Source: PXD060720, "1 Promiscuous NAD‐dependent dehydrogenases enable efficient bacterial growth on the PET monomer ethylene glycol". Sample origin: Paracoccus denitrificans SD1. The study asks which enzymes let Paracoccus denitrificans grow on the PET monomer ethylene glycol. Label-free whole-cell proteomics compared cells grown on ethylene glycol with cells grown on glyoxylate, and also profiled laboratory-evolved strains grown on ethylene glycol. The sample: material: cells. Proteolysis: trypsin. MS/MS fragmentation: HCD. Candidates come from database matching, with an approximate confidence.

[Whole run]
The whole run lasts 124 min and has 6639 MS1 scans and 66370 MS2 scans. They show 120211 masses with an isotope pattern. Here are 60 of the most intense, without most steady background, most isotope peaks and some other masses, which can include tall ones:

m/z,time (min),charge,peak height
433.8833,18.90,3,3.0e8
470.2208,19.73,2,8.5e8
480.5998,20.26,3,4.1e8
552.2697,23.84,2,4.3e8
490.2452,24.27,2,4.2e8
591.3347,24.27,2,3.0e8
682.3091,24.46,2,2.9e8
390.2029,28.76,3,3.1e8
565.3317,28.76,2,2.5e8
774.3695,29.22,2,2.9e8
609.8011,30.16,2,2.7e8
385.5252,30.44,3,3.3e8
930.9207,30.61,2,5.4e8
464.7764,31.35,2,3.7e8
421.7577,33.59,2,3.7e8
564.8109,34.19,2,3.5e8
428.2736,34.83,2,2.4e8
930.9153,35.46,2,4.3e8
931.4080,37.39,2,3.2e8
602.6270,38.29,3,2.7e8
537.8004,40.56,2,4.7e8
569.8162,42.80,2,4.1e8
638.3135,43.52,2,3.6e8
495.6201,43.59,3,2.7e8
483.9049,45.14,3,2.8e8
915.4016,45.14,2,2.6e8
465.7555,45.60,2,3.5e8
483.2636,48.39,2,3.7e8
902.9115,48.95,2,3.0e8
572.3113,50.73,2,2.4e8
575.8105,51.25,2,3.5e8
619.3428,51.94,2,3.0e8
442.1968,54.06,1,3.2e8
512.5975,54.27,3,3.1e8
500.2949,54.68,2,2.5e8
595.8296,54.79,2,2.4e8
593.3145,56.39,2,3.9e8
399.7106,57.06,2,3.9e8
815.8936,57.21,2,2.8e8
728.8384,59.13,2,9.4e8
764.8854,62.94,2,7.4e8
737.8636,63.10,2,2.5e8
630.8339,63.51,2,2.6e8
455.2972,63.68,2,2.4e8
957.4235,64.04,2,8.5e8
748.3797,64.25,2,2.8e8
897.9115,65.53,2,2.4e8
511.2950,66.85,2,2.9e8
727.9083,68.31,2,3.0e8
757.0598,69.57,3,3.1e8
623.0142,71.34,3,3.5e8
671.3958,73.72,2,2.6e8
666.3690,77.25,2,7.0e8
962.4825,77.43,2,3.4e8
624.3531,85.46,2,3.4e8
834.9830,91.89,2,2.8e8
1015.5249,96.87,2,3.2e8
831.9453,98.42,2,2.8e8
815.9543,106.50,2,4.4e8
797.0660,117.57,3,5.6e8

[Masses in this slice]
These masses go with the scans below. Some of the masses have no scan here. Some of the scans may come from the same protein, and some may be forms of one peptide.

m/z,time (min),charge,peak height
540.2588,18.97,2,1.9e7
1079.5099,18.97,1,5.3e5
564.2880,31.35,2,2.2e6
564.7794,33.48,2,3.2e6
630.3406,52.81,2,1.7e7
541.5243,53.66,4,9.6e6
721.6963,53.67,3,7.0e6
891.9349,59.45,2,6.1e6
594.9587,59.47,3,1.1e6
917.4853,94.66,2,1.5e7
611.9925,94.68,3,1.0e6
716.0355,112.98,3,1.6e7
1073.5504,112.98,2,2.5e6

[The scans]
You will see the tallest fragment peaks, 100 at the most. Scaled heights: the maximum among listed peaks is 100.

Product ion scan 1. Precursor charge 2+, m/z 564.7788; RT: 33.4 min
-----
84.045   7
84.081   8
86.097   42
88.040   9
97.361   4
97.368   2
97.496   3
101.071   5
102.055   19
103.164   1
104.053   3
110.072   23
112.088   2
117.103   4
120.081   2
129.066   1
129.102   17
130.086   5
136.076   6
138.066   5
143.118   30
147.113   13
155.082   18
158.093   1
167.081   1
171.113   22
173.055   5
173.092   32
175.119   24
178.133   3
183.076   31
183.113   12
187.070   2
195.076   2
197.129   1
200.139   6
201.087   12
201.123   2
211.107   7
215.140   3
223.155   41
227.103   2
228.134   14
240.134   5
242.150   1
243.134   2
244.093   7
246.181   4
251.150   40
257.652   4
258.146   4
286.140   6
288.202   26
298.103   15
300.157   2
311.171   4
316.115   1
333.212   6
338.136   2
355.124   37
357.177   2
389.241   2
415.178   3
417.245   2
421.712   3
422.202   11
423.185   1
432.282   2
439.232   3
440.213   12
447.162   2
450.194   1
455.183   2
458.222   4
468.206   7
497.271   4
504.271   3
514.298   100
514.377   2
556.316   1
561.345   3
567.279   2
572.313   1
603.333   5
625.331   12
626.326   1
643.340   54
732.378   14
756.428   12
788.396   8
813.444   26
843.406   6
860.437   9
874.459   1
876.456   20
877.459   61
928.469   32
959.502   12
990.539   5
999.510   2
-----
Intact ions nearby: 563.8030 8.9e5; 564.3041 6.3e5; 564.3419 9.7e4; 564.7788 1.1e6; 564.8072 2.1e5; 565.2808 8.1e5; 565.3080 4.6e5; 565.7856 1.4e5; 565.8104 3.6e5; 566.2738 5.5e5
Ion assignments:
m/z 175.119: y1
m/z 288.202: y2
m/z 417.245: y3
m/z 514.298: y4
m/z 643.340: y5
m/z 756.428: y6
m/z 813.444: y7
m/z 928.469: y8
m/z 999.510: y9
m/z 201.087: b2
m/z 316.115: b3
m/z 158.093: y1-17
m/z 497.271: y4-17
m/z 625.331: y5-18
m/z 183.076: b2-18
m/z 298.103: b3-18
m/z 355.124: b4-18
m/z 468.206: b5-18
m/z 102.055: a1
m/z 173.092: a2
m/z 143.118: internal-GL-28
m/z 171.113: internal-GL
m/z 173.055: internal-N[+0.9840]G
m/z 187.070: internal-AN[+0.9840]
m/z 215.140: internal-LE-28
m/z 227.103: internal-EP
m/z 243.134: internal-LE
m/z 244.093: internal-AN[+0.9840]G
m/z 286.140: internal-N[+0.9840]GL
m/z 300.157: internal-GLE
m/z 357.177: internal-AN[+0.9840]GL
m/z 84.045: imm. E-18
m/z 86.097: imm. L/I
m/z 112.088: imm. R-17
Candidate: EAN[+0.9840]GLEPEIR
Confidence: 99%
Protein: Arginine--tRNA ligase (argS, A1B373)

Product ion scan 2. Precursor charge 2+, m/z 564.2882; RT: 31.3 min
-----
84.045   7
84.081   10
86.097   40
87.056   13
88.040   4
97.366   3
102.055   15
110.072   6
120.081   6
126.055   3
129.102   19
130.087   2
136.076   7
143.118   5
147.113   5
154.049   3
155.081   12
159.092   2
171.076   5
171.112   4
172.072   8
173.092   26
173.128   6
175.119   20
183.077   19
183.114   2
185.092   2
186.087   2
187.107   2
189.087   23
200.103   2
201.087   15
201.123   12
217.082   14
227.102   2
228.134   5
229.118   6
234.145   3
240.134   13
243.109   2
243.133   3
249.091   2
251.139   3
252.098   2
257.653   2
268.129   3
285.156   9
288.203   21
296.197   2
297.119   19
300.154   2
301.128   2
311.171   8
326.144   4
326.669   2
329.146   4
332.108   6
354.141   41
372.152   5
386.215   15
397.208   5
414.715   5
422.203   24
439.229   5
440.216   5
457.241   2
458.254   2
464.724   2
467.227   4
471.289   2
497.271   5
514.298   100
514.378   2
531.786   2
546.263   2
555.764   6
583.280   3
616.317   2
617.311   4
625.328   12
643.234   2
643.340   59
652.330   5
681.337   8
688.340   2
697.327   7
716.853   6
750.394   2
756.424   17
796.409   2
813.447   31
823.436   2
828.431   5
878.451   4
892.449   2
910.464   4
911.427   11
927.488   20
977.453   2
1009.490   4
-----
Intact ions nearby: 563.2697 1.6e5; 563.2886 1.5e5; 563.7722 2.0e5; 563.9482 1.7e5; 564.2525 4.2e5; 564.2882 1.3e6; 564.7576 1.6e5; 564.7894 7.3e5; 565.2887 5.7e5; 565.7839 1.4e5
Relative to scan 1, the neutral mass is about 0.98 Da lighter. Recurring here: scan 1's b2, y1, y2, y4, y5, y6 and y7. Shifted by that mass: that scan's y8 to 927.488.
Ion assignments:
m/z 175.119: y1
m/z 288.203: y2
m/z 514.298: y4
m/z 643.340: y5
m/z 756.424: y6
m/z 813.447: y7
m/z 927.488: y8
m/z 201.087: b2
m/z 372.152: b4
m/z 497.271: y4-17
m/z 625.328: y5-18
m/z 910.464: y8-17
m/z 183.077: b2-18
m/z 297.119: b3-18
m/z 354.141: b4-18
m/z 467.227: b5-18
m/z 102.055: a1
m/z 173.092: a2
m/z 143.118: internal-GL-28
m/z 171.112: internal-GL
m/z 172.072: internal-NG
m/z 186.087: internal-AN
m/z 227.102: internal-EP
m/z 243.109: internal-ANG
m/z 243.133: internal-LE
m/z 285.156: internal-NGL
m/z 300.154: internal-GLE
m/z 84.045: imm. E-18
m/z 86.097: imm. L/I
m/z 87.056: imm. N
Candidate: EANGLEPEIR
Confidence: 99%
Protein: Arginine--tRNA ligase (argS, A1B373)
Likely co-fragmented peptide: SEDVNWYSK/2 at m/z 564.25, with y1 147.113, b2 217.082, y2 234.145, b3 332.108, y3 397.208, y5 697.327, y7 911.427

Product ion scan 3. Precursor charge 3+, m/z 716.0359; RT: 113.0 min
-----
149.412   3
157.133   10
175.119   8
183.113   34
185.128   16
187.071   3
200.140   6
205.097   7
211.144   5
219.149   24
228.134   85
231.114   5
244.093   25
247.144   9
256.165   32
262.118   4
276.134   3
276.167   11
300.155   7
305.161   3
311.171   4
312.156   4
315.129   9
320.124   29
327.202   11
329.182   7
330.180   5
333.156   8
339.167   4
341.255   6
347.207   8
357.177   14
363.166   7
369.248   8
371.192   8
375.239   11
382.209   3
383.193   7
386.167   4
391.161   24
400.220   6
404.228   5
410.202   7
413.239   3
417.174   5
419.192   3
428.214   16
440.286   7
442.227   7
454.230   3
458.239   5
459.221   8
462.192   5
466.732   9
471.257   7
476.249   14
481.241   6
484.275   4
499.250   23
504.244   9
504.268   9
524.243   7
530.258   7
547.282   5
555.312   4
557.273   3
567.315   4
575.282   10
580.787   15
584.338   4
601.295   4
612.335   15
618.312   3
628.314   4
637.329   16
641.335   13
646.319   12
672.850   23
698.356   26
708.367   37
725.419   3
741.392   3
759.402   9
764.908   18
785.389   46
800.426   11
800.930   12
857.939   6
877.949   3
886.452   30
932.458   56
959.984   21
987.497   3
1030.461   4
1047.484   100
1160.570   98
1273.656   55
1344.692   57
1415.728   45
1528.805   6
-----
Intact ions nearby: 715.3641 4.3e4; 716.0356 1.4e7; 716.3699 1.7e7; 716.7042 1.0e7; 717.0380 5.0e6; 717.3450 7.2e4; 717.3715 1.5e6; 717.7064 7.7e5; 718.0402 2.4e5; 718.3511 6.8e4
Ion assignments:
m/z 175.119: y1
m/z 276.167: y2
m/z 375.239: y3
m/z 641.335: y5
m/z 698.356: y6
m/z 785.389: y7
m/z 932.458: y8
m/z 466.732: y8^2
m/z 1047.484: y9
m/z 524.243: y9^2
m/z 1160.570: y10
m/z 580.787: y10^2
m/z 1273.656: y11
m/z 637.329: y11^2
m/z 1344.692: y12
m/z 672.850: y12^2
m/z 1415.728: y13
m/z 708.367: y13^2
m/z 1528.805: y14
m/z 764.908: y14^2
m/z 800.426: y15^2
m/z 857.939: y16^2
m/z 959.984: y18^2
m/z 228.134: b3
m/z 1030.461: y9-17
m/z 200.140: a3
m/z 157.133: internal-AL-28
m/z 185.128: internal-AL
m/z 187.071: internal-DA
m/z 205.097: internal-FG
m/z 219.149: internal-VF-28
m/z 244.093: internal-GDA
m/z 247.144: internal-VF
m/z 256.165: internal-ALA
m/z 300.155: internal-DAL
m/z 320.124: internal-FGD
m/z 327.202: internal-ALAA
m/z 357.177: internal-GDAL
m/z 369.248: internal-LAAL
m/z 371.192: internal-DALA
m/z 391.161: internal-FGDA
m/z 413.239: internal-ALLD
m/z 419.192: internal-VFGD
m/z 800.930: y15^2 iso1
Candidate: GAVFGDALAALLDFSGHEVTR
Confidence: 99%
Protein: Arginine--tRNA ligase (argS, A1B373)

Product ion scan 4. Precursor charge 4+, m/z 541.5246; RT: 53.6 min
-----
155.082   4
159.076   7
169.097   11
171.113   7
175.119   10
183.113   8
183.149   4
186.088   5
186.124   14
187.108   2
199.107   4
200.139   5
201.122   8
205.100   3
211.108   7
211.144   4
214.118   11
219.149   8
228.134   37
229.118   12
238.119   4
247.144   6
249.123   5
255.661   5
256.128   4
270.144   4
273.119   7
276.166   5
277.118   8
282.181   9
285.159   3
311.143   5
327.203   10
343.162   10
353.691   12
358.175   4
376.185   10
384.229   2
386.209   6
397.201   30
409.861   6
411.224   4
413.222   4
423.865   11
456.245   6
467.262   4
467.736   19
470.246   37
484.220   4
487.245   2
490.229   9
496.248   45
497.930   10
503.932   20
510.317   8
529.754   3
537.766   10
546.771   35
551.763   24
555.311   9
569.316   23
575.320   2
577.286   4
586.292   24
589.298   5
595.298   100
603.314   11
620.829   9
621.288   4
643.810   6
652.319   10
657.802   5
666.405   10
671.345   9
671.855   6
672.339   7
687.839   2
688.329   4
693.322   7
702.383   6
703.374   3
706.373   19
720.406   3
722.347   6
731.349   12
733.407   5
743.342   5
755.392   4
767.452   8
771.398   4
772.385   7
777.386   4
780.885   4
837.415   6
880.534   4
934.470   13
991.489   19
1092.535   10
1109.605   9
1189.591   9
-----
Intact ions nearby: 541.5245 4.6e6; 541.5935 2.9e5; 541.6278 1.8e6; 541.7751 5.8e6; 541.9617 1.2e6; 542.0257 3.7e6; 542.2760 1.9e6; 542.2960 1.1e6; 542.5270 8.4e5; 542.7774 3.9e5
Ion assignments:
m/z 175.119: y1
m/z 276.166: y2
m/z 413.222: y3
m/z 470.246: y4
m/z 569.316: y5
m/z 285.159: y5^2
m/z 706.373: y6
m/z 353.691: y6^2
m/z 837.415: y7
m/z 934.470: y8
m/z 467.736: y8^2
m/z 991.489: y9
m/z 496.248: y9^2
m/z 1092.535: y10
m/z 546.771: y10^2
m/z 1189.591: y11
m/z 595.298: y11^2
m/z 397.201: y11^3
m/z 652.319: y12^2
m/z 687.839: y13^2
m/z 731.349: y14^2
m/z 780.885: y15^2
m/z 228.134: b2
m/z 327.203: b3
m/z 456.245: b4
m/z 603.314: b5
m/z 702.383: b6
m/z 487.245: y9-18^2
m/z 537.766: y10-18^2
m/z 643.810: y12-17^2
m/z 722.347: y14-18^2
m/z 211.108: b2-17
m/z 586.292: b5-17
m/z 771.398: b7-18
m/z 772.385: b7-17
m/z 200.139: a2
m/z 575.320: a5
m/z 155.082: internal-GP
m/z 159.076: internal-SA
m/z 169.097: internal-VS-18
m/z 171.113: internal-PT-28
m/z 186.088: internal-AN
m/z 186.124: internal-NV-28
m/z 187.108: internal-VS
m/z 199.107: internal-PT
m/z 201.122: internal-VE-28
m/z 214.118: internal-NV
m/z 219.149: internal-FV-28
m/z 229.118: internal-VE
m/z 238.119: internal-PTG-18
m/z 247.144: internal-FV
m/z 249.123: internal-EF-28
m/z 256.128: internal-PTG
m/z 273.119: internal-SAN
m/z 277.118: internal-EF
m/z 343.162: internal-NVE
m/z 358.175: internal-VEF-18
m/z 376.185: internal-VEF
m/z 484.220: internal-PTGPM
m/z 490.229: internal-NVEF
Candidate: INVEFVSANPTGPMHVGHTR
Confidence: 99%
Protein: Arginine--tRNA ligase (argS, A1B373)

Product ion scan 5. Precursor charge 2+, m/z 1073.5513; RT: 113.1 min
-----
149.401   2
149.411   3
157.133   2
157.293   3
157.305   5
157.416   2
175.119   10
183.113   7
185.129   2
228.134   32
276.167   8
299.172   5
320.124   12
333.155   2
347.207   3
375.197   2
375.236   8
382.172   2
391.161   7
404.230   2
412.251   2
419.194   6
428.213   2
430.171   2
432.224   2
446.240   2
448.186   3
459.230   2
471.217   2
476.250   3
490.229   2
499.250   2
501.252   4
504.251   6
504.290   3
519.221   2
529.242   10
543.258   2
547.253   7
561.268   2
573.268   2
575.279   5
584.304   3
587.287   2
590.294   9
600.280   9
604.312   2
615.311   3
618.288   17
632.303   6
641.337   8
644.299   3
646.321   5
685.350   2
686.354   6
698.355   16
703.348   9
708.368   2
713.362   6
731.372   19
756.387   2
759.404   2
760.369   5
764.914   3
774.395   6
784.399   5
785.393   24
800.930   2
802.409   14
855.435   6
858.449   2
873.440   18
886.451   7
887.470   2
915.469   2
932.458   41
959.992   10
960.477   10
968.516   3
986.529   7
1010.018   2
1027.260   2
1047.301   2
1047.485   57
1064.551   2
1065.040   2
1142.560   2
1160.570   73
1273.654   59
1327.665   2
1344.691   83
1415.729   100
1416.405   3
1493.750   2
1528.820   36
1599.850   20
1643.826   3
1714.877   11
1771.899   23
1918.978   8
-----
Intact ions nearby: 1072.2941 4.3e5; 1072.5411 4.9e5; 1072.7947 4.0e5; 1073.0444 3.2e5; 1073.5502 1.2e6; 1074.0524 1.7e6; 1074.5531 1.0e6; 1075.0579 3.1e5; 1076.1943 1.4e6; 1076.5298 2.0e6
Same neutral mass as scan 3, in a different charge state and at about the same time. Recurring here: scan 3's y10, y11, y12, y13, y13^2, y14, y14^2 and y18^2.
Ion assignments:
m/z 175.119: y1
m/z 276.167: y2
m/z 375.236: y3
m/z 641.337: y5
m/z 698.355: y6
m/z 785.393: y7
m/z 932.458: y8
m/z 1047.485: y9
m/z 1160.570: y10
m/z 1273.654: y11
m/z 1344.691: y12
m/z 1415.729: y13
m/z 708.368: y13^2
m/z 1528.820: y14
m/z 764.914: y14^2
m/z 1599.850: y15
m/z 1714.877: y16
m/z 1918.978: y18
m/z 959.992: y18^2
m/z 228.134: b3
m/z 432.224: b5
m/z 547.253: b6
m/z 618.288: b7
m/z 731.372: b8
m/z 802.409: b9
m/z 873.440: b10
m/z 986.529: b11
m/z 1142.560: y10-18
m/z 1327.665: y12-17
m/z 529.242: b6-18
m/z 600.280: b7-18
m/z 713.362: b8-18
m/z 784.399: b9-18
m/z 855.435: b10-18
m/z 968.516: b11-18
m/z 404.230: a5
m/z 590.294: a7
m/z 1064.551: precursor-18^2
m/z 1065.040: precursor-17^2
m/z 157.133: internal-AL-28
m/z 185.129: internal-AL
m/z 320.124: internal-FGD
m/z 391.161: internal-FGDA
m/z 419.194: internal-VFGD
Candidate: GAVFGDALAALLDFSGHEVTR
Confidence: 99%
Protein: Arginine--tRNA ligase (argS, A1B373)

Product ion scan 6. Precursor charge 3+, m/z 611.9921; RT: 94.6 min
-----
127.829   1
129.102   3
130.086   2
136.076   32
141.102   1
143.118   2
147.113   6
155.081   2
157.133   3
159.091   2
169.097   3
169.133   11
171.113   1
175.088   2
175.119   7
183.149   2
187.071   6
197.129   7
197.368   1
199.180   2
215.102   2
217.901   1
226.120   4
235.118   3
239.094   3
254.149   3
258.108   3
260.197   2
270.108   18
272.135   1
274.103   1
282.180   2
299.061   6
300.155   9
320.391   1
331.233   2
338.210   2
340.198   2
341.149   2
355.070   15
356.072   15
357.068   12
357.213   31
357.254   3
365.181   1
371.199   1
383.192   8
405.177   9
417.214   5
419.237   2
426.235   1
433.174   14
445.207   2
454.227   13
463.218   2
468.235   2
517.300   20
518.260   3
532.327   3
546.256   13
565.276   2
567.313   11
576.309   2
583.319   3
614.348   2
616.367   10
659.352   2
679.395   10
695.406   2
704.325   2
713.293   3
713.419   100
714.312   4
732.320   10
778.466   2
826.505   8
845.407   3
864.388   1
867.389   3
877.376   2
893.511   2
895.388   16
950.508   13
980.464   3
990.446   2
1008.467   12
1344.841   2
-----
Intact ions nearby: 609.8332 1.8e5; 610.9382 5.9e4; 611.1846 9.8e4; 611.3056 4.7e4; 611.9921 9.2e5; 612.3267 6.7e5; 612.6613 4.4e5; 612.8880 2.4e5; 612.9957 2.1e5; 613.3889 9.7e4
Ion assignments:
m/z 147.113: y1
m/z 260.197: y2
m/z 331.233: y3
m/z 517.300: y5
m/z 616.367: y6
m/z 713.419: y7
m/z 357.213: y7^2
m/z 826.505: y8
m/z 187.071: b2
m/z 300.155: b3
m/z 463.218: b4
m/z 732.320: b7
m/z 895.388: b8
m/z 1008.467: b9
m/z 129.102: y1-18
m/z 130.086: y1-17
m/z 695.406: y7-18
m/z 445.207: b4-18
m/z 714.312: b7-18
m/z 877.376: b8-18
m/z 704.325: a7
m/z 867.389: a8
m/z 143.118: internal-GL-28
m/z 155.081: internal-PG
m/z 169.133: internal-PV-28
m/z 171.113: internal-GL
m/z 197.129: internal-PV
m/z 254.149: internal-PVG
m/z 258.108: internal-GEA
m/z 270.108: internal-PGD
m/z 383.192: internal-PVGE
m/z 433.174: internal-YPGD
m/z 454.227: internal-PVGEA
m/z 546.256: internal-PGDYL
m/z 567.313: internal-PVGEAL
m/z 136.076: imm. Y
Candidate: EGLYPGDYLIPVGEALK
Confidence: 99%
Protein: Arginine--tRNA ligase (argS, A1B373)

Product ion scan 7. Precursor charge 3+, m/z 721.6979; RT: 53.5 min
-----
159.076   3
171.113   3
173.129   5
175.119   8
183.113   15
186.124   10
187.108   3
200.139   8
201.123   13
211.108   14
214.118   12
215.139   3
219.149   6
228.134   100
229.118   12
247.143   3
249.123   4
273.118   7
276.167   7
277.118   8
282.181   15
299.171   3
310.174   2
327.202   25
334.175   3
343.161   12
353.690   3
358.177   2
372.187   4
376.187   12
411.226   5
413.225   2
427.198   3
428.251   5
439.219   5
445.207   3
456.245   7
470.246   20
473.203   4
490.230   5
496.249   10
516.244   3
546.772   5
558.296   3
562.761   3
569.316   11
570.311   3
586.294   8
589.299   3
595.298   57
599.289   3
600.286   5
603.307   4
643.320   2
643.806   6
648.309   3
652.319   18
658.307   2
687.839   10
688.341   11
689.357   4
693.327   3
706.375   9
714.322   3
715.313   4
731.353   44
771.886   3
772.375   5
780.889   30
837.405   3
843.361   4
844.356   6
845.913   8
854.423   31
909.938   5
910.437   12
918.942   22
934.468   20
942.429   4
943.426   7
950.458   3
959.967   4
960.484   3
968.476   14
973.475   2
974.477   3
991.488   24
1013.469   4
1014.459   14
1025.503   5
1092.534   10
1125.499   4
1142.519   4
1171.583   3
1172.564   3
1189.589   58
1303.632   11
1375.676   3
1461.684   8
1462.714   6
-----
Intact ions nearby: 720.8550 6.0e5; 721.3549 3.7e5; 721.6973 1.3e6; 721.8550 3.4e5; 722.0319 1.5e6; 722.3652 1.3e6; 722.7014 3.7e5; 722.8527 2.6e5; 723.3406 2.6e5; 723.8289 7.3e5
The same neutral mass as scan 4, at another charge and at about the same time. The peaks in common include scan 4's y10, y10^2, y11, y11^2, y12^2, y13^2, y14^2 and y15^2.
Ion assignments:
m/z 175.119: y1
m/z 276.167: y2
m/z 413.225: y3
m/z 470.246: y4
m/z 569.316: y5
m/z 706.375: y6
m/z 353.690: y6^2
m/z 934.468: y8
m/z 991.488: y9
m/z 496.249: y9^2
m/z 1092.534: y10
m/z 546.772: y10^2
m/z 1189.589: y11
m/z 595.298: y11^2
m/z 1303.632: y12
m/z 652.319: y12^2
m/z 687.839: y13^2
m/z 731.353: y14^2
m/z 780.889: y15^2
m/z 854.423: y16^2
m/z 918.942: y17^2
m/z 968.476: y18^2
m/z 1025.503: y19^2
m/z 228.134: b2
m/z 327.202: b3
m/z 456.245: b4
m/z 973.475: y9-18
m/z 1171.583: y11-18
m/z 1172.564: y11-17
m/z 643.320: y12-18^2
m/z 643.806: y12-17^2
m/z 771.886: y15-18^2
m/z 845.913: y16-17^2
m/z 909.938: y17-18^2
m/z 910.437: y17-17^2
m/z 959.967: y18-17^2
m/z 211.108: b2-17
m/z 310.174: b3-17
m/z 439.219: b4-17
m/z 200.139: a2
m/z 428.251: a4
m/z 159.076: internal-SA
m/z 186.124: internal-NV-28
m/z 187.108: internal-VS
m/z 201.123: internal-VE-28
m/z 214.118: internal-NV
m/z 219.149: internal-FV-28
m/z 229.118: internal-VE
m/z 247.143: internal-FV
m/z 249.123: internal-EF-28
m/z 273.118: internal-SAN
m/z 277.118: internal-EF
m/z 334.175: internal-FVS
m/z 343.161: internal-NVE
m/z 358.177: internal-VEF-18
m/z 372.187: internal-VSAN
m/z 376.187: internal-VEF
m/z 490.230: internal-NVEF
m/z 688.341: y13^2 iso1
Candidate: INVEFVSANPTGPMHVGHTR
Confidence: 99%
Protein: Arginine--tRNA ligase (argS, A1B373)

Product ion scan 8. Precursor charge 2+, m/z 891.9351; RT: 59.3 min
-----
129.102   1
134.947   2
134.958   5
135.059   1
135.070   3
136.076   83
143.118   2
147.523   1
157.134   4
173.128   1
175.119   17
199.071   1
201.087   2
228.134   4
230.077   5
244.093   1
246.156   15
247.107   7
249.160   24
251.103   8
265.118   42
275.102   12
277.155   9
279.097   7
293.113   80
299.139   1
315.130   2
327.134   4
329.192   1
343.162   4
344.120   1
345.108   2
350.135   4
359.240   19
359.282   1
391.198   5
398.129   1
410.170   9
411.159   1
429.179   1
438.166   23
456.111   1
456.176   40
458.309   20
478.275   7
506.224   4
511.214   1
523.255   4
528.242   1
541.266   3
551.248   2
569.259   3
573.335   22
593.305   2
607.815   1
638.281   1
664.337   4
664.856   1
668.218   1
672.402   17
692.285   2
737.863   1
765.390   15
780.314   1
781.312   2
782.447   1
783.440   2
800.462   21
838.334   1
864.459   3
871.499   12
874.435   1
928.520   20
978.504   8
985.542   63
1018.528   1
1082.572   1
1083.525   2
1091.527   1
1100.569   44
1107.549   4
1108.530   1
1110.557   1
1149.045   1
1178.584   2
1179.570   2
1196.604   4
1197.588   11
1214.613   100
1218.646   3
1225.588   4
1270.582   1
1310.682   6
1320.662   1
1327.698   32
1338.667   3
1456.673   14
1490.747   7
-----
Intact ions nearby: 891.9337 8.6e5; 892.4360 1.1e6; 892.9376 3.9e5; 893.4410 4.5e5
Ion assignments:
m/z 175.119: y1
m/z 246.156: y2
m/z 359.240: y3
m/z 458.309: y4
m/z 573.335: y5
m/z 672.402: y6
m/z 800.462: y7
m/z 871.499: y8
m/z 928.520: y9
m/z 985.542: y10
m/z 1100.569: y11
m/z 1214.613: y12
m/z 607.815: y12^2
m/z 1327.698: y13
m/z 1490.747: y14
m/z 293.113: b2
m/z 456.176: b3
m/z 569.259: b4
m/z 782.447: y7-18
m/z 783.440: y7-17
m/z 1196.604: y12-18
m/z 1197.588: y12-17
m/z 275.102: b2-18
m/z 438.166: b3-18
m/z 551.248: b4-18
m/z 780.314: b6-18
m/z 265.118: a2
m/z 541.266: a4
m/z 228.134: internal-IN
m/z 230.077: internal-ND
m/z 249.160: internal-YI-28
m/z 277.155: internal-YI
m/z 299.139: internal-YY-28
m/z 327.134: internal-YY
m/z 343.162: internal-IND
m/z 344.120: internal-NDGG
m/z 391.198: internal-YIN
m/z 506.224: internal-YIND
m/z 136.076: imm. Y
Candidate: EYYINDGGAQVDVLAR
Confidence: 99%
Protein: Arginine--tRNA ligase (argS, A1B373)

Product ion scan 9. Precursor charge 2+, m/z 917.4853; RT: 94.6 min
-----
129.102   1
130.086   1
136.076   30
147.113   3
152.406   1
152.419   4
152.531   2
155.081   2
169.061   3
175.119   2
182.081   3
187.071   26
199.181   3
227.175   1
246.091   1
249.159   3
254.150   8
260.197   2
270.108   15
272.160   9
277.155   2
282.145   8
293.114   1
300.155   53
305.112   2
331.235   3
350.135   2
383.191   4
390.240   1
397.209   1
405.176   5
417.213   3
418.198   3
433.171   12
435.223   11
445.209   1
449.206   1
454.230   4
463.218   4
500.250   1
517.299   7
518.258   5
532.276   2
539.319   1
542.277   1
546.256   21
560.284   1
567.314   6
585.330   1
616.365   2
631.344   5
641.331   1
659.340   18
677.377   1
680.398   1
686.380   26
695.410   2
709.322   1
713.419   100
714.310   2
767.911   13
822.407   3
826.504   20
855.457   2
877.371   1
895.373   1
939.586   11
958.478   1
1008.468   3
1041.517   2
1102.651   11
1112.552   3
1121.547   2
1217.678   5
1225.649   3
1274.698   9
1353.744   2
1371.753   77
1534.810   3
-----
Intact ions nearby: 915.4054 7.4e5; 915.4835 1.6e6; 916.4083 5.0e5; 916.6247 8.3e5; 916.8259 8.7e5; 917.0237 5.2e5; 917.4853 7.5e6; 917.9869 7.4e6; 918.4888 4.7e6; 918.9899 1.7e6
Same neutral mass as scan 6, at another charge and at about the same time. Recurring here: scan 6's b9, y1, y2, y3, y5, y6, y7 and y8.
Ion assignments:
m/z 147.113: y1
m/z 260.197: y2
m/z 331.235: y3
m/z 517.299: y5
m/z 616.365: y6
m/z 713.419: y7
m/z 826.504: y8
m/z 939.586: y9
m/z 1102.651: y10
m/z 1217.678: y11
m/z 1274.698: y12
m/z 1371.753: y13
m/z 686.380: y13^2
m/z 1534.810: y14
m/z 767.911: y14^2
m/z 187.071: b2
m/z 300.155: b3
m/z 463.218: b4
m/z 1008.468: b9
m/z 1121.547: b10
m/z 129.102: y1-18
m/z 130.086: y1-17
m/z 695.410: y7-18
m/z 1353.744: y13-18
m/z 677.377: y13-18^2
m/z 169.061: b2-18
m/z 282.145: b3-18
m/z 445.209: b4-18
m/z 714.310: b7-18
m/z 877.371: b8-18
m/z 272.160: a3
m/z 435.223: a4
m/z 155.081: internal-PG
m/z 199.181: internal-LI-28
m/z 227.175: internal-LI
m/z 249.159: internal-LY-28
m/z 254.150: internal-PVG
m/z 270.108: internal-PGD
m/z 277.155: internal-LY
m/z 383.191: internal-PVGE
m/z 390.240: internal-YLI
m/z 433.171: internal-YPGD
m/z 449.206: internal-GDYL
m/z 454.230: internal-PVGEA
m/z 546.256: internal-PGDYL
m/z 567.314: internal-PVGEAL
m/z 659.340: internal-PGDYLI
m/z 136.076: imm. Y
Candidate: EGLYPGDYLIPVGEALK
Confidence: 99%
Protein: Arginine--tRNA ligase (argS, A1B373)

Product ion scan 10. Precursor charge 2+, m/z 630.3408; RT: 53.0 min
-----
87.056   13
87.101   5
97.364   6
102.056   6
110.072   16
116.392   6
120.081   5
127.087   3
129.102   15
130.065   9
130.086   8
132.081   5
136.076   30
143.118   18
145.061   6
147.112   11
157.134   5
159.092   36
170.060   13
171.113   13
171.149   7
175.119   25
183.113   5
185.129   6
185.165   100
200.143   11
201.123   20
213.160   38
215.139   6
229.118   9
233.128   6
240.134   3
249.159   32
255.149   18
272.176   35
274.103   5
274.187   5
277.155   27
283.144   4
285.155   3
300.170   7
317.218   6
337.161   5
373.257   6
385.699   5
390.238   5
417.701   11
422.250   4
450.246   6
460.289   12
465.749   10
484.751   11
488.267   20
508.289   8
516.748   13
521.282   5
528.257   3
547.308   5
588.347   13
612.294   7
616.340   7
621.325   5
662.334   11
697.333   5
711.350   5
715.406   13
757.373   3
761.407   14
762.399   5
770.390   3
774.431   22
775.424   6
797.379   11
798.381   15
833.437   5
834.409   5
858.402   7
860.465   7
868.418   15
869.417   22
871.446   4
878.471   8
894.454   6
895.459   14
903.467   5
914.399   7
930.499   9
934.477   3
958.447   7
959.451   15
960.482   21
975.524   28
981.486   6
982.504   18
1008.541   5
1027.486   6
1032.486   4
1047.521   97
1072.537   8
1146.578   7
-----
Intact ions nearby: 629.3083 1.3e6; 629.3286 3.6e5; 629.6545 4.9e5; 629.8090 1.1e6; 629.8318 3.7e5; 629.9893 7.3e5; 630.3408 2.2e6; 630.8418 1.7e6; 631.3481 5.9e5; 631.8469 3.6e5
Ion assignments:
m/z 175.119: y1
m/z 274.187: y2
m/z 373.257: y3
m/z 460.289: y4
m/z 588.347: y5
m/z 774.431: y6
m/z 903.467: y7
m/z 960.482: y8
m/z 1047.521: y9
m/z 1146.578: y10
m/z 213.160: b2
m/z 869.417: b8-18
m/z 185.165: a2
m/z 621.325: precursor-18^2
m/z 274.103: internal-SGE
m/z 102.056: imm. E
m/z 159.092: imm. W
Candidate: LVSGEWQSVVR
Confidence: 99%
Protein: Arginine--tRNA ligase (argS, A1B373)
Likely co-fragmented peptide: LYLASSDGYLR/2 at m/z 629.33, with b2 277.155, b3 390.238, y4 508.289, y7 797.379, y8 868.418

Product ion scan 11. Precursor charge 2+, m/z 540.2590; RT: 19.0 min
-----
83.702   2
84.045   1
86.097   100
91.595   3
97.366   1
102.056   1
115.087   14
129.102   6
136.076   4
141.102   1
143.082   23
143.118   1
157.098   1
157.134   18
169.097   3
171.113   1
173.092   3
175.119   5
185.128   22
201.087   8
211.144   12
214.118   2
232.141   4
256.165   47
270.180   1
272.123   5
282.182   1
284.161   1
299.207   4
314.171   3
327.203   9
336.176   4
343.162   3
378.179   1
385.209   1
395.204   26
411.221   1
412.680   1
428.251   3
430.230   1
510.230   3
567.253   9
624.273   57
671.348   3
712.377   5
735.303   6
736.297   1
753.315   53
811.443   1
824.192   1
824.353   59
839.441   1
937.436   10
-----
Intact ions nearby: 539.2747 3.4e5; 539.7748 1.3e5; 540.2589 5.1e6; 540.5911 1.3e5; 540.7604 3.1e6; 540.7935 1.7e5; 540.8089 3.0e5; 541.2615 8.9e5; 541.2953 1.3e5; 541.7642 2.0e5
Ion assignments:
m/z 175.119: y1
m/z 232.141: y2
m/z 395.204: y3
m/z 510.230: y4
m/z 567.253: y5
m/z 624.273: y6
m/z 753.315: y7
m/z 824.353: y8
m/z 412.680: y8^2
m/z 937.436: y9
m/z 143.082: b2
m/z 256.165: b3
m/z 327.203: b4
m/z 378.179: y3-17
m/z 735.303: y7-18
m/z 115.087: a2
m/z 299.207: a4
m/z 157.134: internal-AL-28
m/z 173.092: internal-AE-28
m/z 185.128: internal-AL
m/z 201.087: internal-AE
m/z 314.171: internal-LAE
m/z 385.209: internal-ALAE
m/z 84.045: imm. E-18
m/z 86.097: imm. L/I
m/z 102.056: imm. E
m/z 136.076: imm. Y
Candidate: AALAEGGDYGR
Confidence: 99%
Protein: Arginine--tRNA ligase (argS, A1B373)

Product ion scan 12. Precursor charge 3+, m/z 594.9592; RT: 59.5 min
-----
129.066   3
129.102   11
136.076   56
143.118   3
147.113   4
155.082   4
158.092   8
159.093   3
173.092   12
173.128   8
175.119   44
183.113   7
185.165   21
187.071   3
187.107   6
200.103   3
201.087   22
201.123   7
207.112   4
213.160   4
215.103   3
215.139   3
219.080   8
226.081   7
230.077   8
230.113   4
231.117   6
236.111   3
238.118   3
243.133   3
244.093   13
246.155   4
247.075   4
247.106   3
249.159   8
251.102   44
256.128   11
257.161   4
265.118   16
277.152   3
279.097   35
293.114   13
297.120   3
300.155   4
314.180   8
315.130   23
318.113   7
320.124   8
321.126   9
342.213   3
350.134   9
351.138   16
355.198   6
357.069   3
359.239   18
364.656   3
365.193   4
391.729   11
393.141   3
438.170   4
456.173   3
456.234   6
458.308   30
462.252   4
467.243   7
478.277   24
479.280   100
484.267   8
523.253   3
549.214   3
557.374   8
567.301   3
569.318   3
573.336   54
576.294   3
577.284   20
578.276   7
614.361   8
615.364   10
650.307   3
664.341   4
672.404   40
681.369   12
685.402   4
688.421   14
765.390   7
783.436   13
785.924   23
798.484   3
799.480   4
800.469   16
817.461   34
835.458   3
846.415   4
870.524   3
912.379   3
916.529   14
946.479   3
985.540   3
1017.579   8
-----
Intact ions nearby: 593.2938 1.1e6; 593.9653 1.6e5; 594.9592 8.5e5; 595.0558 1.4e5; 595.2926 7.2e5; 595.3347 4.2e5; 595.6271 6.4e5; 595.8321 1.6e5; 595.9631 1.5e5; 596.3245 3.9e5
The same neutral mass as scan 8, at another charge and at about the same time. The peaks in common include that scan's y1, y2, y3, y4, y5, y6, y7 and y10.
Ion assignments:
m/z 175.119: y1
m/z 246.155: y2
m/z 359.239: y3
m/z 458.308: y4
m/z 573.336: y5
m/z 672.404: y6
m/z 800.469: y7
m/z 985.540: y10
m/z 664.341: y13^2
m/z 293.114: b2
m/z 456.173: b3
m/z 912.379: b8
m/z 158.092: y1-17
m/z 342.213: y3-17
m/z 783.436: y7-17
m/z 391.729: y7-18^2
m/z 484.267: y10-18^2
m/z 438.170: b3-18
m/z 265.118: a2
m/z 230.077: internal-DGG
m/z 136.076: imm. Y
Candidate: EYYINDGGAQVDVLAR
Confidence: 99%
Protein: Arginine--tRNA ligase (argS, A1B373)

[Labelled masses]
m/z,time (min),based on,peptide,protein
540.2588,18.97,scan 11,AALAEGGDYGR,argS
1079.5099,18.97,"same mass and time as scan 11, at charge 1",AALAEGGDYGR,argS
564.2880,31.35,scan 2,EANGLEPEIR,argS
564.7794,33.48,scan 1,EAN[+0.9840]GLEPEIR,argS
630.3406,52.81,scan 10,LVSGEWQSVVR,argS
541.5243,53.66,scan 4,INVEFVSANPTGPMHVGHTR,argS
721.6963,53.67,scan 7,INVEFVSANPTGPMHVGHTR,argS
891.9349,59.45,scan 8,EYYINDGGAQVDVLAR,argS
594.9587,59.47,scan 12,EYYINDGGAQVDVLAR,argS
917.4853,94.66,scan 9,EGLYPGDYLIPVGEALK,argS
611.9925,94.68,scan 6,EGLYPGDYLIPVGEALK,argS
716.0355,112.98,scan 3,GAVFGDALAALLDFSGHEVTR,argS
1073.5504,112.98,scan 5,GAVFGDALAALLDFSGHEVTR,argS

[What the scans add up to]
- Scans 1, 2, 3, 4, 5, 6, 7, 8, 9, 10, 11 and 12: 7 peptides of Arginine--tRNA ligase (argS, A1B373). These scans cover residues 94-115, 124-180 and 188-214 of its 581 residues.